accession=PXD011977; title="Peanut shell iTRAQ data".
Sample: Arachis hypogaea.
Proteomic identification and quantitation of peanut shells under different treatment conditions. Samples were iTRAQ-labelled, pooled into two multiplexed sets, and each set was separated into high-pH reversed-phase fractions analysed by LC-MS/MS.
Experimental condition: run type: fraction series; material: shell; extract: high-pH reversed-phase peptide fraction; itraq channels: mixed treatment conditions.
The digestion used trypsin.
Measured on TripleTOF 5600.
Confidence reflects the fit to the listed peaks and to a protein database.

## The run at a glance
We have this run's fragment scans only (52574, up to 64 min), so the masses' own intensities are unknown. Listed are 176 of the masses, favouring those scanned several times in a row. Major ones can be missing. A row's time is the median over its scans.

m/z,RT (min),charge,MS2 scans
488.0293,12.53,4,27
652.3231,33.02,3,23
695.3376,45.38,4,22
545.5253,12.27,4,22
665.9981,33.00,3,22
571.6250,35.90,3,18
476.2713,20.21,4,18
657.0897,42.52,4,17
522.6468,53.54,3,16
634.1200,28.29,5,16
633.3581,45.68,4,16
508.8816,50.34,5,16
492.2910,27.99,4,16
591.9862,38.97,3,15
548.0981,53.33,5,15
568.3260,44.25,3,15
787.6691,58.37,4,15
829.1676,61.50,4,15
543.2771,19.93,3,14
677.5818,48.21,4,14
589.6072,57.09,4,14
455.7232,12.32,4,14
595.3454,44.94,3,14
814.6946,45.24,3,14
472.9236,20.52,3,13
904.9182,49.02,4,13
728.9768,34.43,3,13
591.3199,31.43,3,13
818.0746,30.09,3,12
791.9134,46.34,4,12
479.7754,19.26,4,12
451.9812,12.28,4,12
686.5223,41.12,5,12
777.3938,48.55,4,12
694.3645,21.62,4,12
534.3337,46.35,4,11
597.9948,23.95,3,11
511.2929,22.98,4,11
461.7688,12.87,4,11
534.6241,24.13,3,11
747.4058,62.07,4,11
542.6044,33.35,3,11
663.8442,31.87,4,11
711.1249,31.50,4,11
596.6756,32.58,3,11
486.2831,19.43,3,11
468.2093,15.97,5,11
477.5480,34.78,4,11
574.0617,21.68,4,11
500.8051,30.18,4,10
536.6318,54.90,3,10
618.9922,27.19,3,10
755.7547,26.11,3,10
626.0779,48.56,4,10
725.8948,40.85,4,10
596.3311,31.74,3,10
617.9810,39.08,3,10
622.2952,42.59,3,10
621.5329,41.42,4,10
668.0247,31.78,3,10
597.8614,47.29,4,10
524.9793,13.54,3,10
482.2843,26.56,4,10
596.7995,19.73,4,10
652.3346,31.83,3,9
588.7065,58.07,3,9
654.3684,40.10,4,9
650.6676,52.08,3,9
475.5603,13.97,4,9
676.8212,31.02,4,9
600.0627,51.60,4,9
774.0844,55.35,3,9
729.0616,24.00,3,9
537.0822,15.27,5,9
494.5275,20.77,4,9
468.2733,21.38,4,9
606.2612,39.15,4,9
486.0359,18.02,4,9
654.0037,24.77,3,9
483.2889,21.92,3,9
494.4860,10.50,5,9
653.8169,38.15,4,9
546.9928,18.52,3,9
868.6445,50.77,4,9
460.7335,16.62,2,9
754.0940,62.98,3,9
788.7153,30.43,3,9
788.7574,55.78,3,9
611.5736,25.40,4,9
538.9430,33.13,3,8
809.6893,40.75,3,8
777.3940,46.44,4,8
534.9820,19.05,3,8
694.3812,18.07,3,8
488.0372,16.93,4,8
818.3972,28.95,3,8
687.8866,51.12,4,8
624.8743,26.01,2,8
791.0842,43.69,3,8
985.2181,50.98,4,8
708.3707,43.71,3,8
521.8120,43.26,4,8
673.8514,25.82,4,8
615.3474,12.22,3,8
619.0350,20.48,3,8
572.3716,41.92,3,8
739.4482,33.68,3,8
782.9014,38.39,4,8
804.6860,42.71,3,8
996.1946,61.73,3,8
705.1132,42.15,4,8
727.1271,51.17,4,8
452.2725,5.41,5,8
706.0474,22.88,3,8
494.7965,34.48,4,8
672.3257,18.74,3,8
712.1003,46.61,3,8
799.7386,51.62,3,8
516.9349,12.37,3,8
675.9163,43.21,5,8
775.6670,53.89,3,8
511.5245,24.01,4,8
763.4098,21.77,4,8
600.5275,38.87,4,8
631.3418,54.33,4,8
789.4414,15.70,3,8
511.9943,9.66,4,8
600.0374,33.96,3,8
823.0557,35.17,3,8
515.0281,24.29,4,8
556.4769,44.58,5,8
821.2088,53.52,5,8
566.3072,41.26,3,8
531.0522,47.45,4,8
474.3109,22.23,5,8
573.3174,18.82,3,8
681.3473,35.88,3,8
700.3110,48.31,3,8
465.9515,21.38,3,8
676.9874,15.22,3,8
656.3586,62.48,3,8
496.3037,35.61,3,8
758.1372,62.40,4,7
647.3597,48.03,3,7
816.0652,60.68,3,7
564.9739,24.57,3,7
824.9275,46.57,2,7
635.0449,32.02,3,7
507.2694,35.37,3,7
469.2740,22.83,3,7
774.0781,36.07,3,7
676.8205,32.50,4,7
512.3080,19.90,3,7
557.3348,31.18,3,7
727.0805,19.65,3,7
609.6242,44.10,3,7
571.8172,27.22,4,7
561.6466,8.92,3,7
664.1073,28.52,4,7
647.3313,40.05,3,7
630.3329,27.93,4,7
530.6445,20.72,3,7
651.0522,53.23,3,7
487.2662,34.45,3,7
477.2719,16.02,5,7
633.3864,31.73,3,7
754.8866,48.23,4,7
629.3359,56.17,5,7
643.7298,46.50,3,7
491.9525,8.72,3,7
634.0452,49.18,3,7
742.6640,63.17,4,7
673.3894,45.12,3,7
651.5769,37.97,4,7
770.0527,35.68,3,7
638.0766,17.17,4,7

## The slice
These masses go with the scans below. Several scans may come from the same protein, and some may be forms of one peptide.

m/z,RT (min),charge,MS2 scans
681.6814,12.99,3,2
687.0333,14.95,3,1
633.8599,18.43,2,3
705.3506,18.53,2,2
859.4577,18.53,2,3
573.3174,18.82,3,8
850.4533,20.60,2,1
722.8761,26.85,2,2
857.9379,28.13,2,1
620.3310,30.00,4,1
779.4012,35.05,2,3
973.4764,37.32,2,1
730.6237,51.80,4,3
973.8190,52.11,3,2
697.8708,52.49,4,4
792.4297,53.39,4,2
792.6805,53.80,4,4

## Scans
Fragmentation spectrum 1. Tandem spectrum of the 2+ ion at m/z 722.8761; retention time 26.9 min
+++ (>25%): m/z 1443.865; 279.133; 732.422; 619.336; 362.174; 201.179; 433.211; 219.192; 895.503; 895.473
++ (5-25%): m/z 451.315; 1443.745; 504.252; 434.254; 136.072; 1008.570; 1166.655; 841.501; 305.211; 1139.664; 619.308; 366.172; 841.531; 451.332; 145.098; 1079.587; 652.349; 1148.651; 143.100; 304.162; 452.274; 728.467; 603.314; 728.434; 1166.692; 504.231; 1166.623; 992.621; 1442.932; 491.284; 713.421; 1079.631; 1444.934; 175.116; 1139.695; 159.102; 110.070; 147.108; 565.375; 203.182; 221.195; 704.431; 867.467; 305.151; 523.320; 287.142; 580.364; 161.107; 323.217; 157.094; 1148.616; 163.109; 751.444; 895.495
Fragment ions:
ion	m/z
y2 +PY	279.133
y3 +S	366.172
b1 +[iTRAQ8plex]-E	434.254
b2 +G	491.284
b3 +Q	619.336
b4 +I	732.422
b5 +Y	895.473
b6 +L	1008.570
b7 +A	1079.587
b8 +S	1166.623
b8-H2O	1148.616
cleaved tag	305.211
Suggested sequence: [iTRAQ8plex]-EGQIYLASPY
Confidence: almost certain
From: Aconitase/3-isopropylmalate dehydratase large subunit alpha/beta/alpha domain-containing protein (Ahy_A08g041269, A0A445C252)

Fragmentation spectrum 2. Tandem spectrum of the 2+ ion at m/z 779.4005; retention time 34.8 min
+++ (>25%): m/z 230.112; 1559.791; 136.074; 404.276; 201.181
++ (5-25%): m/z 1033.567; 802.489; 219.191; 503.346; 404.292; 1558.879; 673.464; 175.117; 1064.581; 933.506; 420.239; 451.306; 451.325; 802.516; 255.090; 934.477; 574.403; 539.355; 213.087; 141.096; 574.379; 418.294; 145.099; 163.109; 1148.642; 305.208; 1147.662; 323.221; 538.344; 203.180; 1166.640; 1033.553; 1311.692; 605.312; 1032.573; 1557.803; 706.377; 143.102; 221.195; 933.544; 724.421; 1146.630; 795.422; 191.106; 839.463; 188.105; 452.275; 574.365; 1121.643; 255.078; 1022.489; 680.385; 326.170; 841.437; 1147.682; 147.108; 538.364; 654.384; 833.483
Fragment ions:
ion	m/z
y2 +PN	230.112
b1 +[iTRAQ8plex]-V	404.276
b2 +V	503.346
b3 +A	574.379
b5 +VE	802.489
b7 +FD	1064.581
y2-NH3	213.087
parent	1557.803
imm Y	136.074
cleaved tag	305.208
Suggested sequence: [iTRAQ8plex]-VVAVEFDTYPN
Confidence: almost certain
From: Legume lectin domain-containing protein (Ahy_A07g036504, A0A445CGB9)

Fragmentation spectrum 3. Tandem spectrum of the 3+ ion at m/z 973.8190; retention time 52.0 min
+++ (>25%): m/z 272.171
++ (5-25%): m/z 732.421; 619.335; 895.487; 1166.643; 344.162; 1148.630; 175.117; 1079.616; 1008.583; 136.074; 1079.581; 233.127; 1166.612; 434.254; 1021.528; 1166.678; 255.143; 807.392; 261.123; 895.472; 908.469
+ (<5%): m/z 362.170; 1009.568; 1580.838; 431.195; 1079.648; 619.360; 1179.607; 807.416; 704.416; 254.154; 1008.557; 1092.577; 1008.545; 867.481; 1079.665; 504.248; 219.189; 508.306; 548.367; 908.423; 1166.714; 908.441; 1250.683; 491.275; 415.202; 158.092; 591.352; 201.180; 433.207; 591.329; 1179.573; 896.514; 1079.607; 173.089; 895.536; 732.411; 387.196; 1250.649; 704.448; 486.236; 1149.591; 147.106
Relative to scan 1, the neutral mass is about 1474.70 Da heavier. Shared peaks include that scan's b1, b2, b3, b4, b5, b6, b7 and b8.
Fragment ions:
ion	m/z
y1 +R	175.117
y2 +P	272.171
y3 +D	387.196
y7	807.392
y8 +T	908.441
y9 +L	1021.528
y10 +A	1092.577
y11 +S	1179.607
y12 +A	1250.649
b1 +[iTRAQ8plex]-E	434.254
b2 +G	491.275
b3 +Q	619.335
b4 +I	732.421
b5 +Y	895.487
b6 +L	1008.557
b7 +A	1079.607
b8 +S	1166.643
y1-NH3	158.092
y2-NH3	255.143
b8-H2O	1148.630
b8-NH3	1149.591
b12-H2O	1580.838
a3	591.329
a5	867.481
int PY-CO	233.127
int PY	261.123
int PYT-H2O	344.162
int PYT	362.170
int PYTA	433.207
int PYTAA	504.248
imm Y	136.074
Suggested sequence: [iTRAQ8plex]-EGQIYLASPYTAAASALTGYVTDPR
Confidence: almost certain
From: Aconitase/3-isopropylmalate dehydratase large subunit alpha/beta/alpha domain-containing protein (Ahy_A08g041269, A0A445C252)

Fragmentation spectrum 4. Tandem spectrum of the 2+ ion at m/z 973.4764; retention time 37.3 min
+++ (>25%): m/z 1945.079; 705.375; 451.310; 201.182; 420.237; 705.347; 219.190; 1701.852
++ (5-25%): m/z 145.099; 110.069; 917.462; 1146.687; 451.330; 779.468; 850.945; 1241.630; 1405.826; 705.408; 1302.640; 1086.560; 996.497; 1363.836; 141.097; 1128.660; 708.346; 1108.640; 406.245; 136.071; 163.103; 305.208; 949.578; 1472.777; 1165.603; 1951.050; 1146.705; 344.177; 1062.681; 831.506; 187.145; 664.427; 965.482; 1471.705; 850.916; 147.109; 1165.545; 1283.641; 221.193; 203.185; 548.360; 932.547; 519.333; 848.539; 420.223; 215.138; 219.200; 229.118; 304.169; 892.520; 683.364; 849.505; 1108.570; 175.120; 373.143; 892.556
Fragment ions:
ion	m/z
y11	1241.630
b1 +[iTRAQ8plex]-D	420.237
b4 +IGD	705.375
b6 +PD	917.462
b8 +FT	1165.545
b9 +H	1302.640
b10++ +I	708.346
b13++ +GID	850.916
y2-NH3	229.118
imm H	110.069
Suggested sequence: [iTRAQ8plex]-DIGDPDFTHIGIDIN
Confidence: almost certain
From: Legume lectin domain-containing protein (Ahy_A07g036504, A0A445CGB9)

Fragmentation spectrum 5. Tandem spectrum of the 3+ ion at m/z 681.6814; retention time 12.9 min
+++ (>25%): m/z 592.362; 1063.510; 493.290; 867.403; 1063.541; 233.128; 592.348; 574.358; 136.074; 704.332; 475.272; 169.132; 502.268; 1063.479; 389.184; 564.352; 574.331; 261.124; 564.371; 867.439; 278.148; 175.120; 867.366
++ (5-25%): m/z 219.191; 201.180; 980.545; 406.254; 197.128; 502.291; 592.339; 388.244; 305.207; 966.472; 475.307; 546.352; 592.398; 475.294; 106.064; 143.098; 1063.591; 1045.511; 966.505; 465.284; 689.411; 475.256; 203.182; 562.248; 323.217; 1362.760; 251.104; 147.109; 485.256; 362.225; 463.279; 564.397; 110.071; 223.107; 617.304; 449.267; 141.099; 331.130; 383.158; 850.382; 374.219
Fragment ions:
ion	m/z
y1 +R	175.120
y3 +QA	374.219
y4 +Q	502.268
y5 +D	617.304
y6 +S	704.332
y7 +Y	867.403
y8 +V	966.472
y9 +P	1063.510
b1 +[iTRAQ8plex]-T	406.254
b2 +S	493.290
b3 +V	592.362
b4 +P	689.411
b6 +YQ	980.545
y4-NH3	485.256
y7-NH3	850.382
y9-H2O	1045.511
b3-H2O	574.358
a3	564.371
int VP	197.128
int YS-CO	223.107
int PY-CO	233.128
int YS	251.104
int PY	261.124
int PYQ	389.184
int PVYSD	562.248
imm Y	136.074
Suggested sequence: [iTRAQ8plex]-TSVPYQPVYSDQQAR
Confidence: almost certain
From: Aconitase/3-isopropylmalate dehydratase large subunit alpha/beta/alpha domain-containing protein (Ahy_A08g041269, A0A445C252)

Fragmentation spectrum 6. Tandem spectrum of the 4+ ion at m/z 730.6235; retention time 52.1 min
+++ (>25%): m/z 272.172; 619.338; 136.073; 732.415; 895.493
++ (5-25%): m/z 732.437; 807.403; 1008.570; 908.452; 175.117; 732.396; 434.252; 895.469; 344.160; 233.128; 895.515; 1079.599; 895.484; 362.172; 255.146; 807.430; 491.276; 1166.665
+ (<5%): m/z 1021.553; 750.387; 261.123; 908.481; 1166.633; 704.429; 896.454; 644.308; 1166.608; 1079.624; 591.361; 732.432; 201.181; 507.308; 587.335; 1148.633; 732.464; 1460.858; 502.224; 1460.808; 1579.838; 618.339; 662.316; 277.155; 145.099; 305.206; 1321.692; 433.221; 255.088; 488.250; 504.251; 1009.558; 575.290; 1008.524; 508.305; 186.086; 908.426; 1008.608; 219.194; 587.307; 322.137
Same neutral mass as scan 3, at another charge and at about the same time. The peaks in common include that scan's b5, b6, b7, b8, y1, y2, y7 and y8.
Fragment ions:
ion	m/z
y1 +R	175.117
y2 +P	272.172
y4 +TD	488.250
y5 +V	587.307
y6 +Y	750.387
y7 +G	807.403
y8 +T	908.452
y13	1321.692
b1 +[iTRAQ8plex]-E	434.252
b2 +G	491.276
b3 +Q	619.338
b4 +I	732.415
b5 +Y	895.484
b6 +L	1008.570
b7 +A	1079.599
b8 +S	1166.633
y2-NH3	255.146
b8-H2O	1148.633
a4	704.429
int GQ	186.086
int PY-CO	233.128
int PY	261.123
int IY	277.155
int TGY	322.137
int PYT-H2O	344.160
int PYT	362.172
imm Y	136.073
Suggested sequence: [iTRAQ8plex]-EGQIYLASPYTAAASALTGYVTDPR
Confidence: almost certain
From: Aconitase/3-isopropylmalate dehydratase large subunit alpha/beta/alpha domain-containing protein (Ahy_A08g041269, A0A445C252)

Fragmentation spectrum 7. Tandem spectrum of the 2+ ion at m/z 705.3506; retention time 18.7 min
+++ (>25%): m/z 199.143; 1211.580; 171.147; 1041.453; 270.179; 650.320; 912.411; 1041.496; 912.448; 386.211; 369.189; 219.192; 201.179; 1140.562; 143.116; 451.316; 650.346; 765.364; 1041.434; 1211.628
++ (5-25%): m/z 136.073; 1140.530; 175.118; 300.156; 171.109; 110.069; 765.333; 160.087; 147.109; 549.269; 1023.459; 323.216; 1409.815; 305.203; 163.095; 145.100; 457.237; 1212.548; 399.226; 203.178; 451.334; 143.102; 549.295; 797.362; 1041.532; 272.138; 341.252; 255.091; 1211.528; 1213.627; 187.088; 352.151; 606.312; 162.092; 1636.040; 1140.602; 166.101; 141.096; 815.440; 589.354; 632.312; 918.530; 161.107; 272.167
Fragment ions:
ion	m/z
y1 +R	175.118
y3 +PN	386.211
y4 +Y	549.269
y5 +T	650.320
y6 +D	765.364
y7 +F	912.411
y8 +E	1041.453
y9 +V	1140.530
y10 +A	1211.580
b2 +VV	199.143
b3 +A	270.179
y2-NH3	272.138
y3-NH3	369.189
y5-H2O	632.312
y8-H2O	1023.459
a2	171.147
imm Y	136.073
Suggested sequence: VVAVEFDTYPNR
Confidence: almost certain
From: Legume lectin domain-containing protein (Ahy_A07g036504, A0A445CGB9)

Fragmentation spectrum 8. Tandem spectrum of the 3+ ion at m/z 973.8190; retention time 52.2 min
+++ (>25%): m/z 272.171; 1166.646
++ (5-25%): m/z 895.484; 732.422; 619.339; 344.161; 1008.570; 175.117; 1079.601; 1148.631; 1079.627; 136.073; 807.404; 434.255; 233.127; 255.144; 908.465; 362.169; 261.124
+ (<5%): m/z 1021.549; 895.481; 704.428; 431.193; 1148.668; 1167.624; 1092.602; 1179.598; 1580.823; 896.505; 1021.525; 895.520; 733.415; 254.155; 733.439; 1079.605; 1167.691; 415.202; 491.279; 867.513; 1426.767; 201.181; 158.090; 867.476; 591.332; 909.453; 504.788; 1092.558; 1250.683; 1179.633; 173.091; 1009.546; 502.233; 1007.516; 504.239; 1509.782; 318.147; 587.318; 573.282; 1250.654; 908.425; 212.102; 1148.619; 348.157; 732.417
The same precursor as scan 3 and at about the same time. The peaks in common include scan 3's b8, y1, y2, y7, y9, y10, y11 and y12.
Fragment ions:
ion	m/z
y1 +R	175.117
y2 +P	272.171
y5 +VTD	587.318
y7 +GY	807.404
y8 +T	908.465
y9 +L	1021.525
y10 +A	1092.558
y11 +S	1179.598
y12 +A	1250.654
b1 +[iTRAQ8plex]-E	434.255
b2 +G	491.279
b3 +Q	619.339
b4 +I	732.422
b5 +Y	895.484
b6 +L	1008.570
b7 +A	1079.605
b8 +S	1166.646
b10 +PY	1426.767
y1-NH3	158.090
y2-NH3	255.144
b8-H2O	1148.631
b11-H2O	1509.782
b12-H2O	1580.823
a3	591.332
a4	704.428
int TA	173.091
int PY-CO	233.127
int PY	261.124
int PYT-H2O	344.161
int SPY	348.157
int PYT	362.169
imm Y	136.073
Suggested sequence: [iTRAQ8plex]-EGQIYLASPYTAAASALTGYVTDPR
Confidence: almost certain
From: Aconitase/3-isopropylmalate dehydratase large subunit alpha/beta/alpha domain-containing protein (Ahy_A08g041269, A0A445C252)

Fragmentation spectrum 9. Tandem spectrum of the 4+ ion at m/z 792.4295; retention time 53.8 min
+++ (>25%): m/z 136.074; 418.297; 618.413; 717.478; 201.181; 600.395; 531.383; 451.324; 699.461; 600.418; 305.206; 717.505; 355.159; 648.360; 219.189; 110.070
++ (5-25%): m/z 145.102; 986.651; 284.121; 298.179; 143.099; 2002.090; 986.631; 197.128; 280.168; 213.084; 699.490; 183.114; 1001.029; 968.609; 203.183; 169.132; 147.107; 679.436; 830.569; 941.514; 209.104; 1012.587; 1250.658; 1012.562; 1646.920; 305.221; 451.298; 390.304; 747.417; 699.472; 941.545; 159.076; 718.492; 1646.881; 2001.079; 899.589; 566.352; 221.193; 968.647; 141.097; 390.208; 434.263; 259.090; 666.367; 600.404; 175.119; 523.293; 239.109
Fragment ions:
ion	m/z
y1 +K[iTRAQ8plex]	451.324
y2 +D	566.352
y3 +L	679.436
y5 +FD	941.514
y6 +A	1012.562
y8 +TH	1250.658
y12	1646.920
b1 +[iTRAQ8plex]-I	418.297
b2 +L	531.383
b3 +S	618.413
b4 +V	717.478
b5 +I	830.569
y9-H2O++	666.367
b3-H2O	600.404
b4-H2O	699.472
b6-H2O	899.589
b7-H2O	986.631
a1	390.304
int PV-CO	169.132
int PV	197.128
int HA	209.104
int PVT-H2O	280.168
int PVT	298.179
imm H	110.070
imm Y	136.074
Suggested sequence: [iTRAQ8plex]-ILSVISSYPNAAPVTVTHAFDLDK[iTRAQ8plex]
Confidence: almost certain
From: Legume lectin domain-containing protein (Ahy_A07g036504, A0A445CGB9)

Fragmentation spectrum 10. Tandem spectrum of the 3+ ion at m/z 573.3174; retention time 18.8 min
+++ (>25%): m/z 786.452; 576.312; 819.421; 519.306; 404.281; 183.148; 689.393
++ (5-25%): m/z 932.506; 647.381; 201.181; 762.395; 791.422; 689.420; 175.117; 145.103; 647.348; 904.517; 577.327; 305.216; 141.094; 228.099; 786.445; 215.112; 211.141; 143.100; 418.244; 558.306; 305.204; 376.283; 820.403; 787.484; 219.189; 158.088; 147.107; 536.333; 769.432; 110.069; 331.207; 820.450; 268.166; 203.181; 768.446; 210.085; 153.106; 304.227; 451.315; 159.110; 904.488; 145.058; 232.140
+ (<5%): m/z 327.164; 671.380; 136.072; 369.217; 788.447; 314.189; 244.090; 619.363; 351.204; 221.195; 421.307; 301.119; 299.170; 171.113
Fragment ions:
ion	m/z
y1 +R	175.117
y2 +G	232.140
y3 +V	331.207
y4 +S	418.244
y6 +GT	576.312
y7 +L	689.393
y8 +P	786.445
b1 +[iTRAQ8plex]-V	404.281
b2 +D	519.306
b4 +QN[Deamidated]	762.395
b5 +G	819.421
b6 +L	932.506
y2-NH3	215.112
y6-H2O	558.306
y7-H2O	671.380
y8-H2O	768.446
y8-NH3	769.432
a1	376.283
a3	619.363
a5	791.422
int GL	171.113
int GLP	268.166
Suggested sequence: [iTRAQ8plex]-VDQN[Deamidated]GLPLGTSVGR
Confidence: highly likely
From: Legume lectin domain-containing protein (Ahy_A07g036504, A0A445CGB9)

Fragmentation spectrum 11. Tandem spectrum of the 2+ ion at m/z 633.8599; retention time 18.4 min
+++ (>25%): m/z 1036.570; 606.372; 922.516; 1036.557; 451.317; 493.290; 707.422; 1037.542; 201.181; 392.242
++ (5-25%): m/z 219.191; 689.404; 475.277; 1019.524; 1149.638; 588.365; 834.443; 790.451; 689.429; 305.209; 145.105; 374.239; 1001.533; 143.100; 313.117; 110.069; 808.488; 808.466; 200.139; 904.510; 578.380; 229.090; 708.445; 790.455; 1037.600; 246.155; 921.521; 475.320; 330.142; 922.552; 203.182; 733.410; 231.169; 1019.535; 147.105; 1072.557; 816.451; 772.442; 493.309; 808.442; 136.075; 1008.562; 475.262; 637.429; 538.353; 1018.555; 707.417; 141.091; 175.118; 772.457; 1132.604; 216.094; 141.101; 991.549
Fragment ions:
ion	m/z
y2 +IV	231.169
b1 +[iTRAQ8plex]-S	392.242
b2 +T	493.290
b3 +L	606.372
b4 +T	707.422
b5 +T	808.466
b6 +N	922.516
b7 +N	1036.557
b8 +I	1149.638
b2-H2O	475.277
b3-H2O	588.365
b4-H2O	689.404
b5-H2O	790.455
b6-H2O	904.510
b7-NH3	1019.535
b8-NH3	1132.604
a3	578.380
a7	1008.562
int TNN	330.142
cleaved tag	305.209
Suggested sequence: [iTRAQ8plex]-STLTTNNIV
Confidence: almost certain
From: Legume lectin domain-containing protein (Ahy_A07g036504, A0A445CGB9)

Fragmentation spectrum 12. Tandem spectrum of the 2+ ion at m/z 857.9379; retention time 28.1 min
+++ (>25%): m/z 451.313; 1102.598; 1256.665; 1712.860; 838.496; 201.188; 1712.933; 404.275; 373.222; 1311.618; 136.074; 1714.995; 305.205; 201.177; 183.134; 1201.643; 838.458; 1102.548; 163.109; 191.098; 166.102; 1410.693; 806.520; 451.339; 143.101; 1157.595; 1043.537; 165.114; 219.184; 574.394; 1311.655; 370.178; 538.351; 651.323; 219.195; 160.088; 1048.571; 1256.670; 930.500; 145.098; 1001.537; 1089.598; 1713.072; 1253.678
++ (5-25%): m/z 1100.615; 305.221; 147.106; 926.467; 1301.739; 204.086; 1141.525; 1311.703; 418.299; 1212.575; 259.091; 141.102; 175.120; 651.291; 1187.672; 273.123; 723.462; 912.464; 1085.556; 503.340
Fragment ions:
ion	m/z
y1 +R	175.120
y9	1141.525
y10 +A	1212.575
y11 +V	1311.618
b1 +[iTRAQ8plex]-V	404.275
b2 +V	503.340
b3 +A	574.394
y2-NH3	273.123
y3-NH3	370.178
imm Y	136.074
Suggested sequence: [iTRAQ8plex]-VVAVEFDTYPN[Deamidated]R
Confidence: less likely
From: Legume lectin domain-containing protein (Ahy_A07g036504, A0A445CGB9), if the peptide is right

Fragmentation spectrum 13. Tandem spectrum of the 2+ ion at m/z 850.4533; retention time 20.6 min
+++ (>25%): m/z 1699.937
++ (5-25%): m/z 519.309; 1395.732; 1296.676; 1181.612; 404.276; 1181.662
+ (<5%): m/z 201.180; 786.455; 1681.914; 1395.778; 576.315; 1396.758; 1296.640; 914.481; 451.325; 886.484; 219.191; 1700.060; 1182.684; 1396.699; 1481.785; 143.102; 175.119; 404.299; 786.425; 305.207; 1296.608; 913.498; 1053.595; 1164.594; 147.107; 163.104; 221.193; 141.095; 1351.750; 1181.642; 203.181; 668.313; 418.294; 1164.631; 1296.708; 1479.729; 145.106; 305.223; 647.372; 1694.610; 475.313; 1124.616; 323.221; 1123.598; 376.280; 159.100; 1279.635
Against scan 10, this peptide measures about 18.04 Da lighter. Recurring here: that scan's b1, b2, y1, y6 and y8. Moved by the same mass: that scan's b6 to 914.481.
Fragment ions:
ion	m/z
y1 +R	175.119
y6	576.315
y8 +PL	786.455
y13	1296.640
b1 +[iTRAQ8plex]-V	404.276
b2 +D	519.309
b3 +Q	647.372
b6 +N[Ammonia-loss]GL	914.481
b8 +PL	1124.616
b9 +G	1181.642
y12-NH3	1164.594
y13-NH3	1279.635
b9-NH3	1164.631
a1	376.280
Suggested sequence: [iTRAQ8plex]-VDQN[Ammonia-loss]GLPLGTSVGR
Confidence: more likely than not
From: Legume lectin domain-containing protein (Ahy_A07g036504, A0A445CGB9), if the peptide is right

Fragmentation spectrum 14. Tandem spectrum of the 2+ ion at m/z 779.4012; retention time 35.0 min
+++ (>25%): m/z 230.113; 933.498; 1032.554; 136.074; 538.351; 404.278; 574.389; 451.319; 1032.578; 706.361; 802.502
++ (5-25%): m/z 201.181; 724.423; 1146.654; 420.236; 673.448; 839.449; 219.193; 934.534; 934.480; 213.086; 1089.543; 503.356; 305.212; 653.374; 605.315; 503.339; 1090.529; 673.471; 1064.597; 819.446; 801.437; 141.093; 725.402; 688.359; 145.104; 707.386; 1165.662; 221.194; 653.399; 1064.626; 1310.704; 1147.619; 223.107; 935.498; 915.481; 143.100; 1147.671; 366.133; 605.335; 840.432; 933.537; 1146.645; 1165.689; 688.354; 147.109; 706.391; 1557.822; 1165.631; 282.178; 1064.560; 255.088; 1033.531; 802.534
Same precursor as scan 2 and at about the same time. The peaks in common include scan 2's b1, b2, b3, b5, b7 and y2.
Fragment ions:
ion	m/z
y2 +PN	230.113
b1 +[iTRAQ8plex]-V	404.278
b2 +V	503.356
b3 +A	574.389
b4 +V	673.448
b5 +E	802.502
b7 +FD	1064.597
b8 +T	1165.631
y2-NH3	213.086
b8-H2O	1147.619
b9-H2O	1310.704
imm Y	136.074
cleaved tag	305.212
Suggested sequence: [iTRAQ8plex]-VVAVEFDTYPN
Confidence: almost certain
From: Legume lectin domain-containing protein (Ahy_A07g036504, A0A445CGB9)

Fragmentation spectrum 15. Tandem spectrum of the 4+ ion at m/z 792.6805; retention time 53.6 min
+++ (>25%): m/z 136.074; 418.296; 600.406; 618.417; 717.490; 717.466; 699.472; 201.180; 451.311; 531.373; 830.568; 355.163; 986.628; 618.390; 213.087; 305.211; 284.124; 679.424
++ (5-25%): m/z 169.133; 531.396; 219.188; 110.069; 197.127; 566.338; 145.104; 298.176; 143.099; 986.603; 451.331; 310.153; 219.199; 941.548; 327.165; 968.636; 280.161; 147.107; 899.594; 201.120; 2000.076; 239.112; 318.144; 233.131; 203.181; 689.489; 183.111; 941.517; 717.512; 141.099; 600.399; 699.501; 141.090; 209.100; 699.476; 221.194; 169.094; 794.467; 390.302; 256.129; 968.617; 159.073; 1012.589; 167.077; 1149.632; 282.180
Fragment ions:
ion	m/z
y1 +K[iTRAQ8plex]	451.311
y2 +D	566.338
y3 +L	679.424
y4 +D	794.467
y5 +F	941.517
y7 +HA	1149.632
y16	2000.076
b1 +[iTRAQ8plex]-I	418.296
b2 +L	531.373
b3 +S	618.417
b4 +V	717.490
b5 +I	830.568
b3-H2O	600.406
b4-H2O	699.472
b6-H2O	899.594
b7-H2O	986.628
a1	390.302
a4	689.489
int PV-CO	169.133
int PV	197.127
int TH	239.112
int PVT	298.176
int THA	310.153
imm H	110.069
imm Y	136.074
cleaved tag	305.211
Suggested sequence: [iTRAQ8plex]-ILSVISSYPNAAPVTVTHAFDLDK[iTRAQ8plex] with an M+1 precursor
Confidence: about even
Alternatives: [iTRAQ8plex]-ILSVISSYPN[Deamidated]AAPVTVTHAFDLDK[iTRAQ8plex] [less likely]
A deamidated peptide is hard to tell from a heavier isotope of the unmodified one.
From: Legume lectin domain-containing protein (Ahy_A07g036504, A0A445CGB9)

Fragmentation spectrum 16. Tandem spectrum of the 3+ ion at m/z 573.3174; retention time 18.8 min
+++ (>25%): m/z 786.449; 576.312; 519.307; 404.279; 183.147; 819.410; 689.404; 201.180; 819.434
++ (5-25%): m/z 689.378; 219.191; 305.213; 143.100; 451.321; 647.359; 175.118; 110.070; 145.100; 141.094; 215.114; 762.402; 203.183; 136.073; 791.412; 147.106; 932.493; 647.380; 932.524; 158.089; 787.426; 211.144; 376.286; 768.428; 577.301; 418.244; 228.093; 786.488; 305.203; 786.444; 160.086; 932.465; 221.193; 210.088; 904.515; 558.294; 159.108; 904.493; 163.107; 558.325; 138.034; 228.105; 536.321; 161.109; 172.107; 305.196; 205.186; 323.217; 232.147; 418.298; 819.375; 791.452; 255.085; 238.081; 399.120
Same precursor as scan 10 and at about the same time. Shared peaks include that scan's b4, b5, b6, y1, y4, y6, y7 and y8.
Fragment ions:
ion	m/z
y1 +R	175.118
y4 +SVG	418.244
y6 +GT	576.312
y7 +L	689.404
y8 +P	786.449
b1 +[iTRAQ8plex]-V	404.279
b2 +D	519.307
b3 +Q	647.359
b4 +N[Deamidated]	762.402
b5 +G	819.410
b6 +L	932.493
y2-NH3	215.114
y6-H2O	558.294
y8-H2O	768.428
a1	376.286
int LP-CO	183.147
int LP	211.144
cleaved tag	305.213
Suggested sequence: [iTRAQ8plex]-VDQN[Deamidated]GLPLGTSVGR
Confidence: almost certain
From: Legume lectin domain-containing protein (Ahy_A07g036504, A0A445CGB9)

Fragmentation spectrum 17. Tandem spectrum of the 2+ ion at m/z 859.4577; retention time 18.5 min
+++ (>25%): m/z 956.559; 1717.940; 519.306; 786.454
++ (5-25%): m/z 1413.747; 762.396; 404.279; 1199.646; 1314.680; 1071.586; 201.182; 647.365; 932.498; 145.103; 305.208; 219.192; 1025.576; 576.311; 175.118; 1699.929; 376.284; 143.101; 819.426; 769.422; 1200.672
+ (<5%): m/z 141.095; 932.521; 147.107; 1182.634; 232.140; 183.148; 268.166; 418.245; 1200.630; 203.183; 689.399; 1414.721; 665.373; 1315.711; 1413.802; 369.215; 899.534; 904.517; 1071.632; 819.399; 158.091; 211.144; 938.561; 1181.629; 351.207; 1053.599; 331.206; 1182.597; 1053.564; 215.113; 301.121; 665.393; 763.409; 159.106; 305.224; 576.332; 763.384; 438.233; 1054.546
The same neutral mass as scan 10, at another charge and at about the same time. Shared peaks include scan 10's b6, y1, y2, y3, y4, y6, y7 and y8.
Fragment ions:
ion	m/z
y1 +R	175.118
y2 +G	232.140
y3 +V	331.206
y4 +S	418.245
y6 +GT	576.311
y7 +L	689.399
y8 +P	786.454
y9 +L	899.534
y10 +G	956.559
y11 +N[Deamidated]	1071.586
y13 +DQ	1314.680
b1 +[iTRAQ8plex]-V	404.279
b2 +D	519.306
b3 +Q	647.365
b4 +N[Deamidated]	762.396
b5 +G	819.426
b6 +L	932.498
b9 +PLG	1199.646
y1-NH3	158.091
y2-NH3	215.113
y8-NH3	769.422
y11-H2O	1053.564
y11-NH3	1054.546
y12-NH3	1182.597
b9-H2O	1181.629
b9-NH3	1182.634
a1	376.284
parent	1717.940
int LP-CO	183.148
int LP	211.144
int GLP	268.166
int PLGT	369.215
Suggested sequence: [iTRAQ8plex]-VDQN[Deamidated]GLPLGTSVGR
Confidence: almost certain
From: Legume lectin domain-containing protein (Ahy_A07g036504, A0A445CGB9)

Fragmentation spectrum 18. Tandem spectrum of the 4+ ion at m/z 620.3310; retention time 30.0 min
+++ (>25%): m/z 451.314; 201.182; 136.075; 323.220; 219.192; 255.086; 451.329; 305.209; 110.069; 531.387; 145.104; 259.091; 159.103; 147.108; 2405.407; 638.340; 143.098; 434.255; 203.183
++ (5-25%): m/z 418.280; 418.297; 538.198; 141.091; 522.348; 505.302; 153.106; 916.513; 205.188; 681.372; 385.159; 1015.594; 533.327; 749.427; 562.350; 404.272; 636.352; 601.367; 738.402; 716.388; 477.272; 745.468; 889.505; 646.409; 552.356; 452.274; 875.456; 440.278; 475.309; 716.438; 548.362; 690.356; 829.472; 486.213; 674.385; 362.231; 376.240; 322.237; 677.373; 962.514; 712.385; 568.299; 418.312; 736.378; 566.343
Fragment ions: none made
Suggested sequence: none found

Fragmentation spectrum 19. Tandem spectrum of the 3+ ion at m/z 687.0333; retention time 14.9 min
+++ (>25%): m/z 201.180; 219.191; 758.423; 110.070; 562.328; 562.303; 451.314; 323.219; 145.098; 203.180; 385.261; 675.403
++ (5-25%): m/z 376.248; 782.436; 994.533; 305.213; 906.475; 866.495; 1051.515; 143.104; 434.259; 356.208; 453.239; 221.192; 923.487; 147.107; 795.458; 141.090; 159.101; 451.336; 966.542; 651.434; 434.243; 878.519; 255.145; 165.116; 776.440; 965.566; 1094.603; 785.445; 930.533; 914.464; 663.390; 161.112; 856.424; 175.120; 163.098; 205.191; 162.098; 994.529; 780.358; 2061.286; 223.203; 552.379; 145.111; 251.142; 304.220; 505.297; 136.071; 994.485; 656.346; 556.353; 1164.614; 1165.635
Fragment ions:
ion	m/z
y1 +R	175.120
y3 +LP	385.261
y8	914.464
y9 +H	1051.515
y10 +L	1164.614
b1 +[iTRAQ8plex]-A	376.248
b4++ +PTH	356.208
b5 +A	782.436
y2-NH3	255.145
imm H	110.070
cleaved tag	305.213
Suggested sequence: [iTRAQ8plex]-APTHALLHEEGVDLPR
Confidence: almost certain
From: Protein kinase domain-containing protein (Ahy_A05g022774, A0A445D1G3)
Looks chimeric with: [iTRAQ8plex]-EAGITM[Oxidation]AVVADQTK[iTRAQ8plex], charge 3, m/z 686.71; its peaks: b2 505.297, b4 675.403, y4 795.458, y5 866.495, b6 923.487

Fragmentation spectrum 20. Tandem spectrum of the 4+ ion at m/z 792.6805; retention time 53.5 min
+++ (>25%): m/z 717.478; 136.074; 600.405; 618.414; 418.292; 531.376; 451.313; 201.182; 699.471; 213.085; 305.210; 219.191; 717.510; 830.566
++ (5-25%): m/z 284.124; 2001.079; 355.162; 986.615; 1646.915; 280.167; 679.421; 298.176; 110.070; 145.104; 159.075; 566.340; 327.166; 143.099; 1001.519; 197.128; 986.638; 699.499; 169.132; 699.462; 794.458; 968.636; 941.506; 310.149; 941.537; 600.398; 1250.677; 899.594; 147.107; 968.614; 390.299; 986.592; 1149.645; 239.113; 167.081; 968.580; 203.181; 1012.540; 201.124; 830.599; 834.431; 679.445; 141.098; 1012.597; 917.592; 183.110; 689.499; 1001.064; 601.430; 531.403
Fragment ions:
ion	m/z
y1 +K[iTRAQ8plex]	451.313
y2 +D	566.340
y3 +L	679.421
y4 +D	794.458
y5 +F	941.537
y8 +THA	1250.677
y12	1646.915
b1 +[iTRAQ8plex]-I	418.292
b2 +L	531.376
b3 +S	618.414
b4 +V	717.478
b5 +I	830.566
b6 +S	917.592
b3-H2O	600.405
b4-H2O	699.471
b6-H2O	899.594
b7-H2O	986.615
a1	390.299
int PV-CO	169.132
int PV	197.128
int LS	201.124
int TH	239.113
int PVT-H2O	280.167
int PVT	298.176
int THA	310.149
imm H	110.070
imm Y	136.074
cleaved tag	305.210
Suggested sequence: [iTRAQ8plex]-ILSVISSYPNAAPVTVTHAFDLDK[iTRAQ8plex] with an M+1 precursor
Confidence: about even
Alternatives: [iTRAQ8plex]-ILSVISSYPN[Deamidated]AAPVTVTHAFDLDK[iTRAQ8plex] [about even]
A deamidated peptide is hard to tell from a heavier isotope of the unmodified one.
From: Legume lectin domain-containing protein (Ahy_A07g036504, A0A445CGB9)

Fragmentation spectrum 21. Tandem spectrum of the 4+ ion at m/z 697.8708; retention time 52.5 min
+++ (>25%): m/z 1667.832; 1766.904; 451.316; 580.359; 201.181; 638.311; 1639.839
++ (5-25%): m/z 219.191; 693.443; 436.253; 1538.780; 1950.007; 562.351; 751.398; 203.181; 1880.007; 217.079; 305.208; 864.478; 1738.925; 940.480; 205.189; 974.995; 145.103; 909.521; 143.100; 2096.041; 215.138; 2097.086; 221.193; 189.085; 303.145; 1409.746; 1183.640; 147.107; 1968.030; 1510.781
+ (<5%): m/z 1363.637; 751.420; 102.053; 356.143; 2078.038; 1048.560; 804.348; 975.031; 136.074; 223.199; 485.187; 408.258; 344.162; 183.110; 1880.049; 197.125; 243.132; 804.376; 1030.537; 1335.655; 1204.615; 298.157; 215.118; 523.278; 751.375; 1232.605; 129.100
Fragment ions:
ion	m/z
y1 +K[iTRAQ8plex]	451.316
y2 +E	580.359
y3 +L	693.443
y5 +SE	909.521
b1 +[iTRAQ8plex]-M	436.253
b2 +S	523.278
b3 +D	638.311
b4 +L	751.398
b5 +I	864.478
b7 +YR	1183.640
b9 +PE	1409.746
b10 +E	1538.780
b11 +E	1667.832
b12 +V	1766.904
b13 +L	1880.007
b13++	940.480
b15 +SE	2096.041
y2-H2O	562.351
b14-NH3	1950.007
b14-H2O++	974.995
b15-H2O	2078.038
a1	408.258
a10	1510.781
int SE-CO	189.085
int EL-CO	215.138
int SE	217.079
int EL	243.132
int PEE	356.143
int PEEE	485.187
imm Y	136.074
Suggested sequence: [iTRAQ8plex]-MSDLIYRPEEEVLSELEK[iTRAQ8plex]
Confidence: almost certain
From: Histone-binding protein RBBP4-like N-terminal domain-containing protein (Ahy_A01g001610, A0A445EPA4)

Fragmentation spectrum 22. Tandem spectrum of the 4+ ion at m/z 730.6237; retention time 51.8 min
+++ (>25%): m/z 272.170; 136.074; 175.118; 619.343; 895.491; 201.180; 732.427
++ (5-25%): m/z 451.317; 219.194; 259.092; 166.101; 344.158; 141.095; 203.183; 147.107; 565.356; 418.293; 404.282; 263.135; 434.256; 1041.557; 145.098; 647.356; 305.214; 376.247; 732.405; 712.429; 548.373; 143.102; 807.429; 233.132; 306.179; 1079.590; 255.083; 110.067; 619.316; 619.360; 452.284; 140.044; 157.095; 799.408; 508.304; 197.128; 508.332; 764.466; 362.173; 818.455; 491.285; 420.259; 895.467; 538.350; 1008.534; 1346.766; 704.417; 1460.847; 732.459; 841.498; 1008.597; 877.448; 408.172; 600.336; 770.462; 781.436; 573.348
Same precursor as scan 6 and at about the same time. Shared peaks include that scan's b1, b2, b3, b4, b5, b7, y1 and y2.
Fragment ions:
ion	m/z
y1 +R	175.118
y2 +P	272.170
y17++	877.448
b1 +[iTRAQ8plex]-E	434.256
b2 +G	491.285
b3 +Q	619.343
b4 +I	732.427
b5 +Y	895.491
b7 +LA	1079.590
int PYT	362.173
imm Y	136.074
cleaved tag	305.214
Suggested sequence: [iTRAQ8plex]-EGQIYLASPYTAAASALTGYVTDPR
Confidence: highly likely
From: Aconitase/3-isopropylmalate dehydratase large subunit alpha/beta/alpha domain-containing protein (Ahy_A08g041269, A0A445C252)

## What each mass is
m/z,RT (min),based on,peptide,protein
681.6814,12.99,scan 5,[iTRAQ8plex]-TSVPYQPVYSDQQAR,Aconitase/3-isopropylmalate dehydratase large subunit alpha/beta/alpha domain-containing protein (A0A445C252)
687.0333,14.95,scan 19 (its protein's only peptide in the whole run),[iTRAQ8plex]-APTHALLHEEGVDLPR,Protein kinase domain-containing protein (A0A445D1G3) (rests on one peptide)
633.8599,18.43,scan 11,[iTRAQ8plex]-STLTTNNIV,Legume lectin domain-containing protein (A0A445CGB9)
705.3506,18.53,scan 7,VVAVEFDTYPNR,Legume lectin domain-containing protein (A0A445CGB9)
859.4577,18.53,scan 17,[iTRAQ8plex]-VDQN[Deamidated]GLPLGTSVGR,Legume lectin domain-containing protein (A0A445CGB9)
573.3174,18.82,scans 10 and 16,[iTRAQ8plex]-VDQN[Deamidated]GLPLGTSVGR,Legume lectin domain-containing protein (A0A445CGB9)
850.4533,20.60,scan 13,[iTRAQ8plex]-VDQN[Ammonia-loss]GLPLGTSVGR (uncertain),"Legume lectin domain-containing protein (A0A445CGB9), if the peptide is right"
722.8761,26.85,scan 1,[iTRAQ8plex]-EGQIYLASPY,Aconitase/3-isopropylmalate dehydratase large subunit alpha/beta/alpha domain-containing protein (A0A445C252)
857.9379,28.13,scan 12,[iTRAQ8plex]-VVAVEFDTYPN[Deamidated]R (only a guess),"Legume lectin domain-containing protein (A0A445CGB9), if the peptide is right"
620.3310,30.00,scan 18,no label,-
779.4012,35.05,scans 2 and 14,[iTRAQ8plex]-VVAVEFDTYPN,Legume lectin domain-containing protein (A0A445CGB9)
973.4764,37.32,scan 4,[iTRAQ8plex]-DIGDPDFTHIGIDIN,Legume lectin domain-containing protein (A0A445CGB9)
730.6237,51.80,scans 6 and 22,[iTRAQ8plex]-EGQIYLASPYTAAASALTGYVTDPR,Aconitase/3-isopropylmalate dehydratase large subunit alpha/beta/alpha domain-containing protein (A0A445C252)
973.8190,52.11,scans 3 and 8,[iTRAQ8plex]-EGQIYLASPYTAAASALTGYVTDPR,Aconitase/3-isopropylmalate dehydratase large subunit alpha/beta/alpha domain-containing protein (A0A445C252)
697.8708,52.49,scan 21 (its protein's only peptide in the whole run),[iTRAQ8plex]-MSDLIYRPEEEVLSELEK[iTRAQ8plex],Histone-binding protein RBBP4-like N-terminal domain-containing protein (A0A445EPA4) (rests on one peptide)
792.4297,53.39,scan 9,[iTRAQ8plex]-ILSVISSYPNAAPVTVTHAFDLDK[iTRAQ8plex],Legume lectin domain-containing protein (A0A445CGB9)
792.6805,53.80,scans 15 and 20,[iTRAQ8plex]-ILSVISSYPNAAPVTVTHAFDLDK[iTRAQ8plex] with an M+1 precursor (uncertain),Legume lectin domain-containing protein (A0A445CGB9)

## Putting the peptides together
- Scans 1, 3, 5, 6, 8 and 22: 3 peptides of Aconitase/3-isopropylmalate dehydratase large subunit alpha/beta/alpha domain-containing protein (Ahy_A08g041269, A0A445C252). These scans cover residues 340-354 and 509-533 of its 537 residues.
- Scans 2, 4, 7, 9, 10, 11, 14, 15, 16, 17 and 20: 6 peptides of Legume lectin domain-containing protein (Ahy_A07g036504, A0A445CGB9). These scans cover residues 38-51, 122-148, 178-201 and 231-239 of its 239 residues. Scans 12 and 13 may belong here too.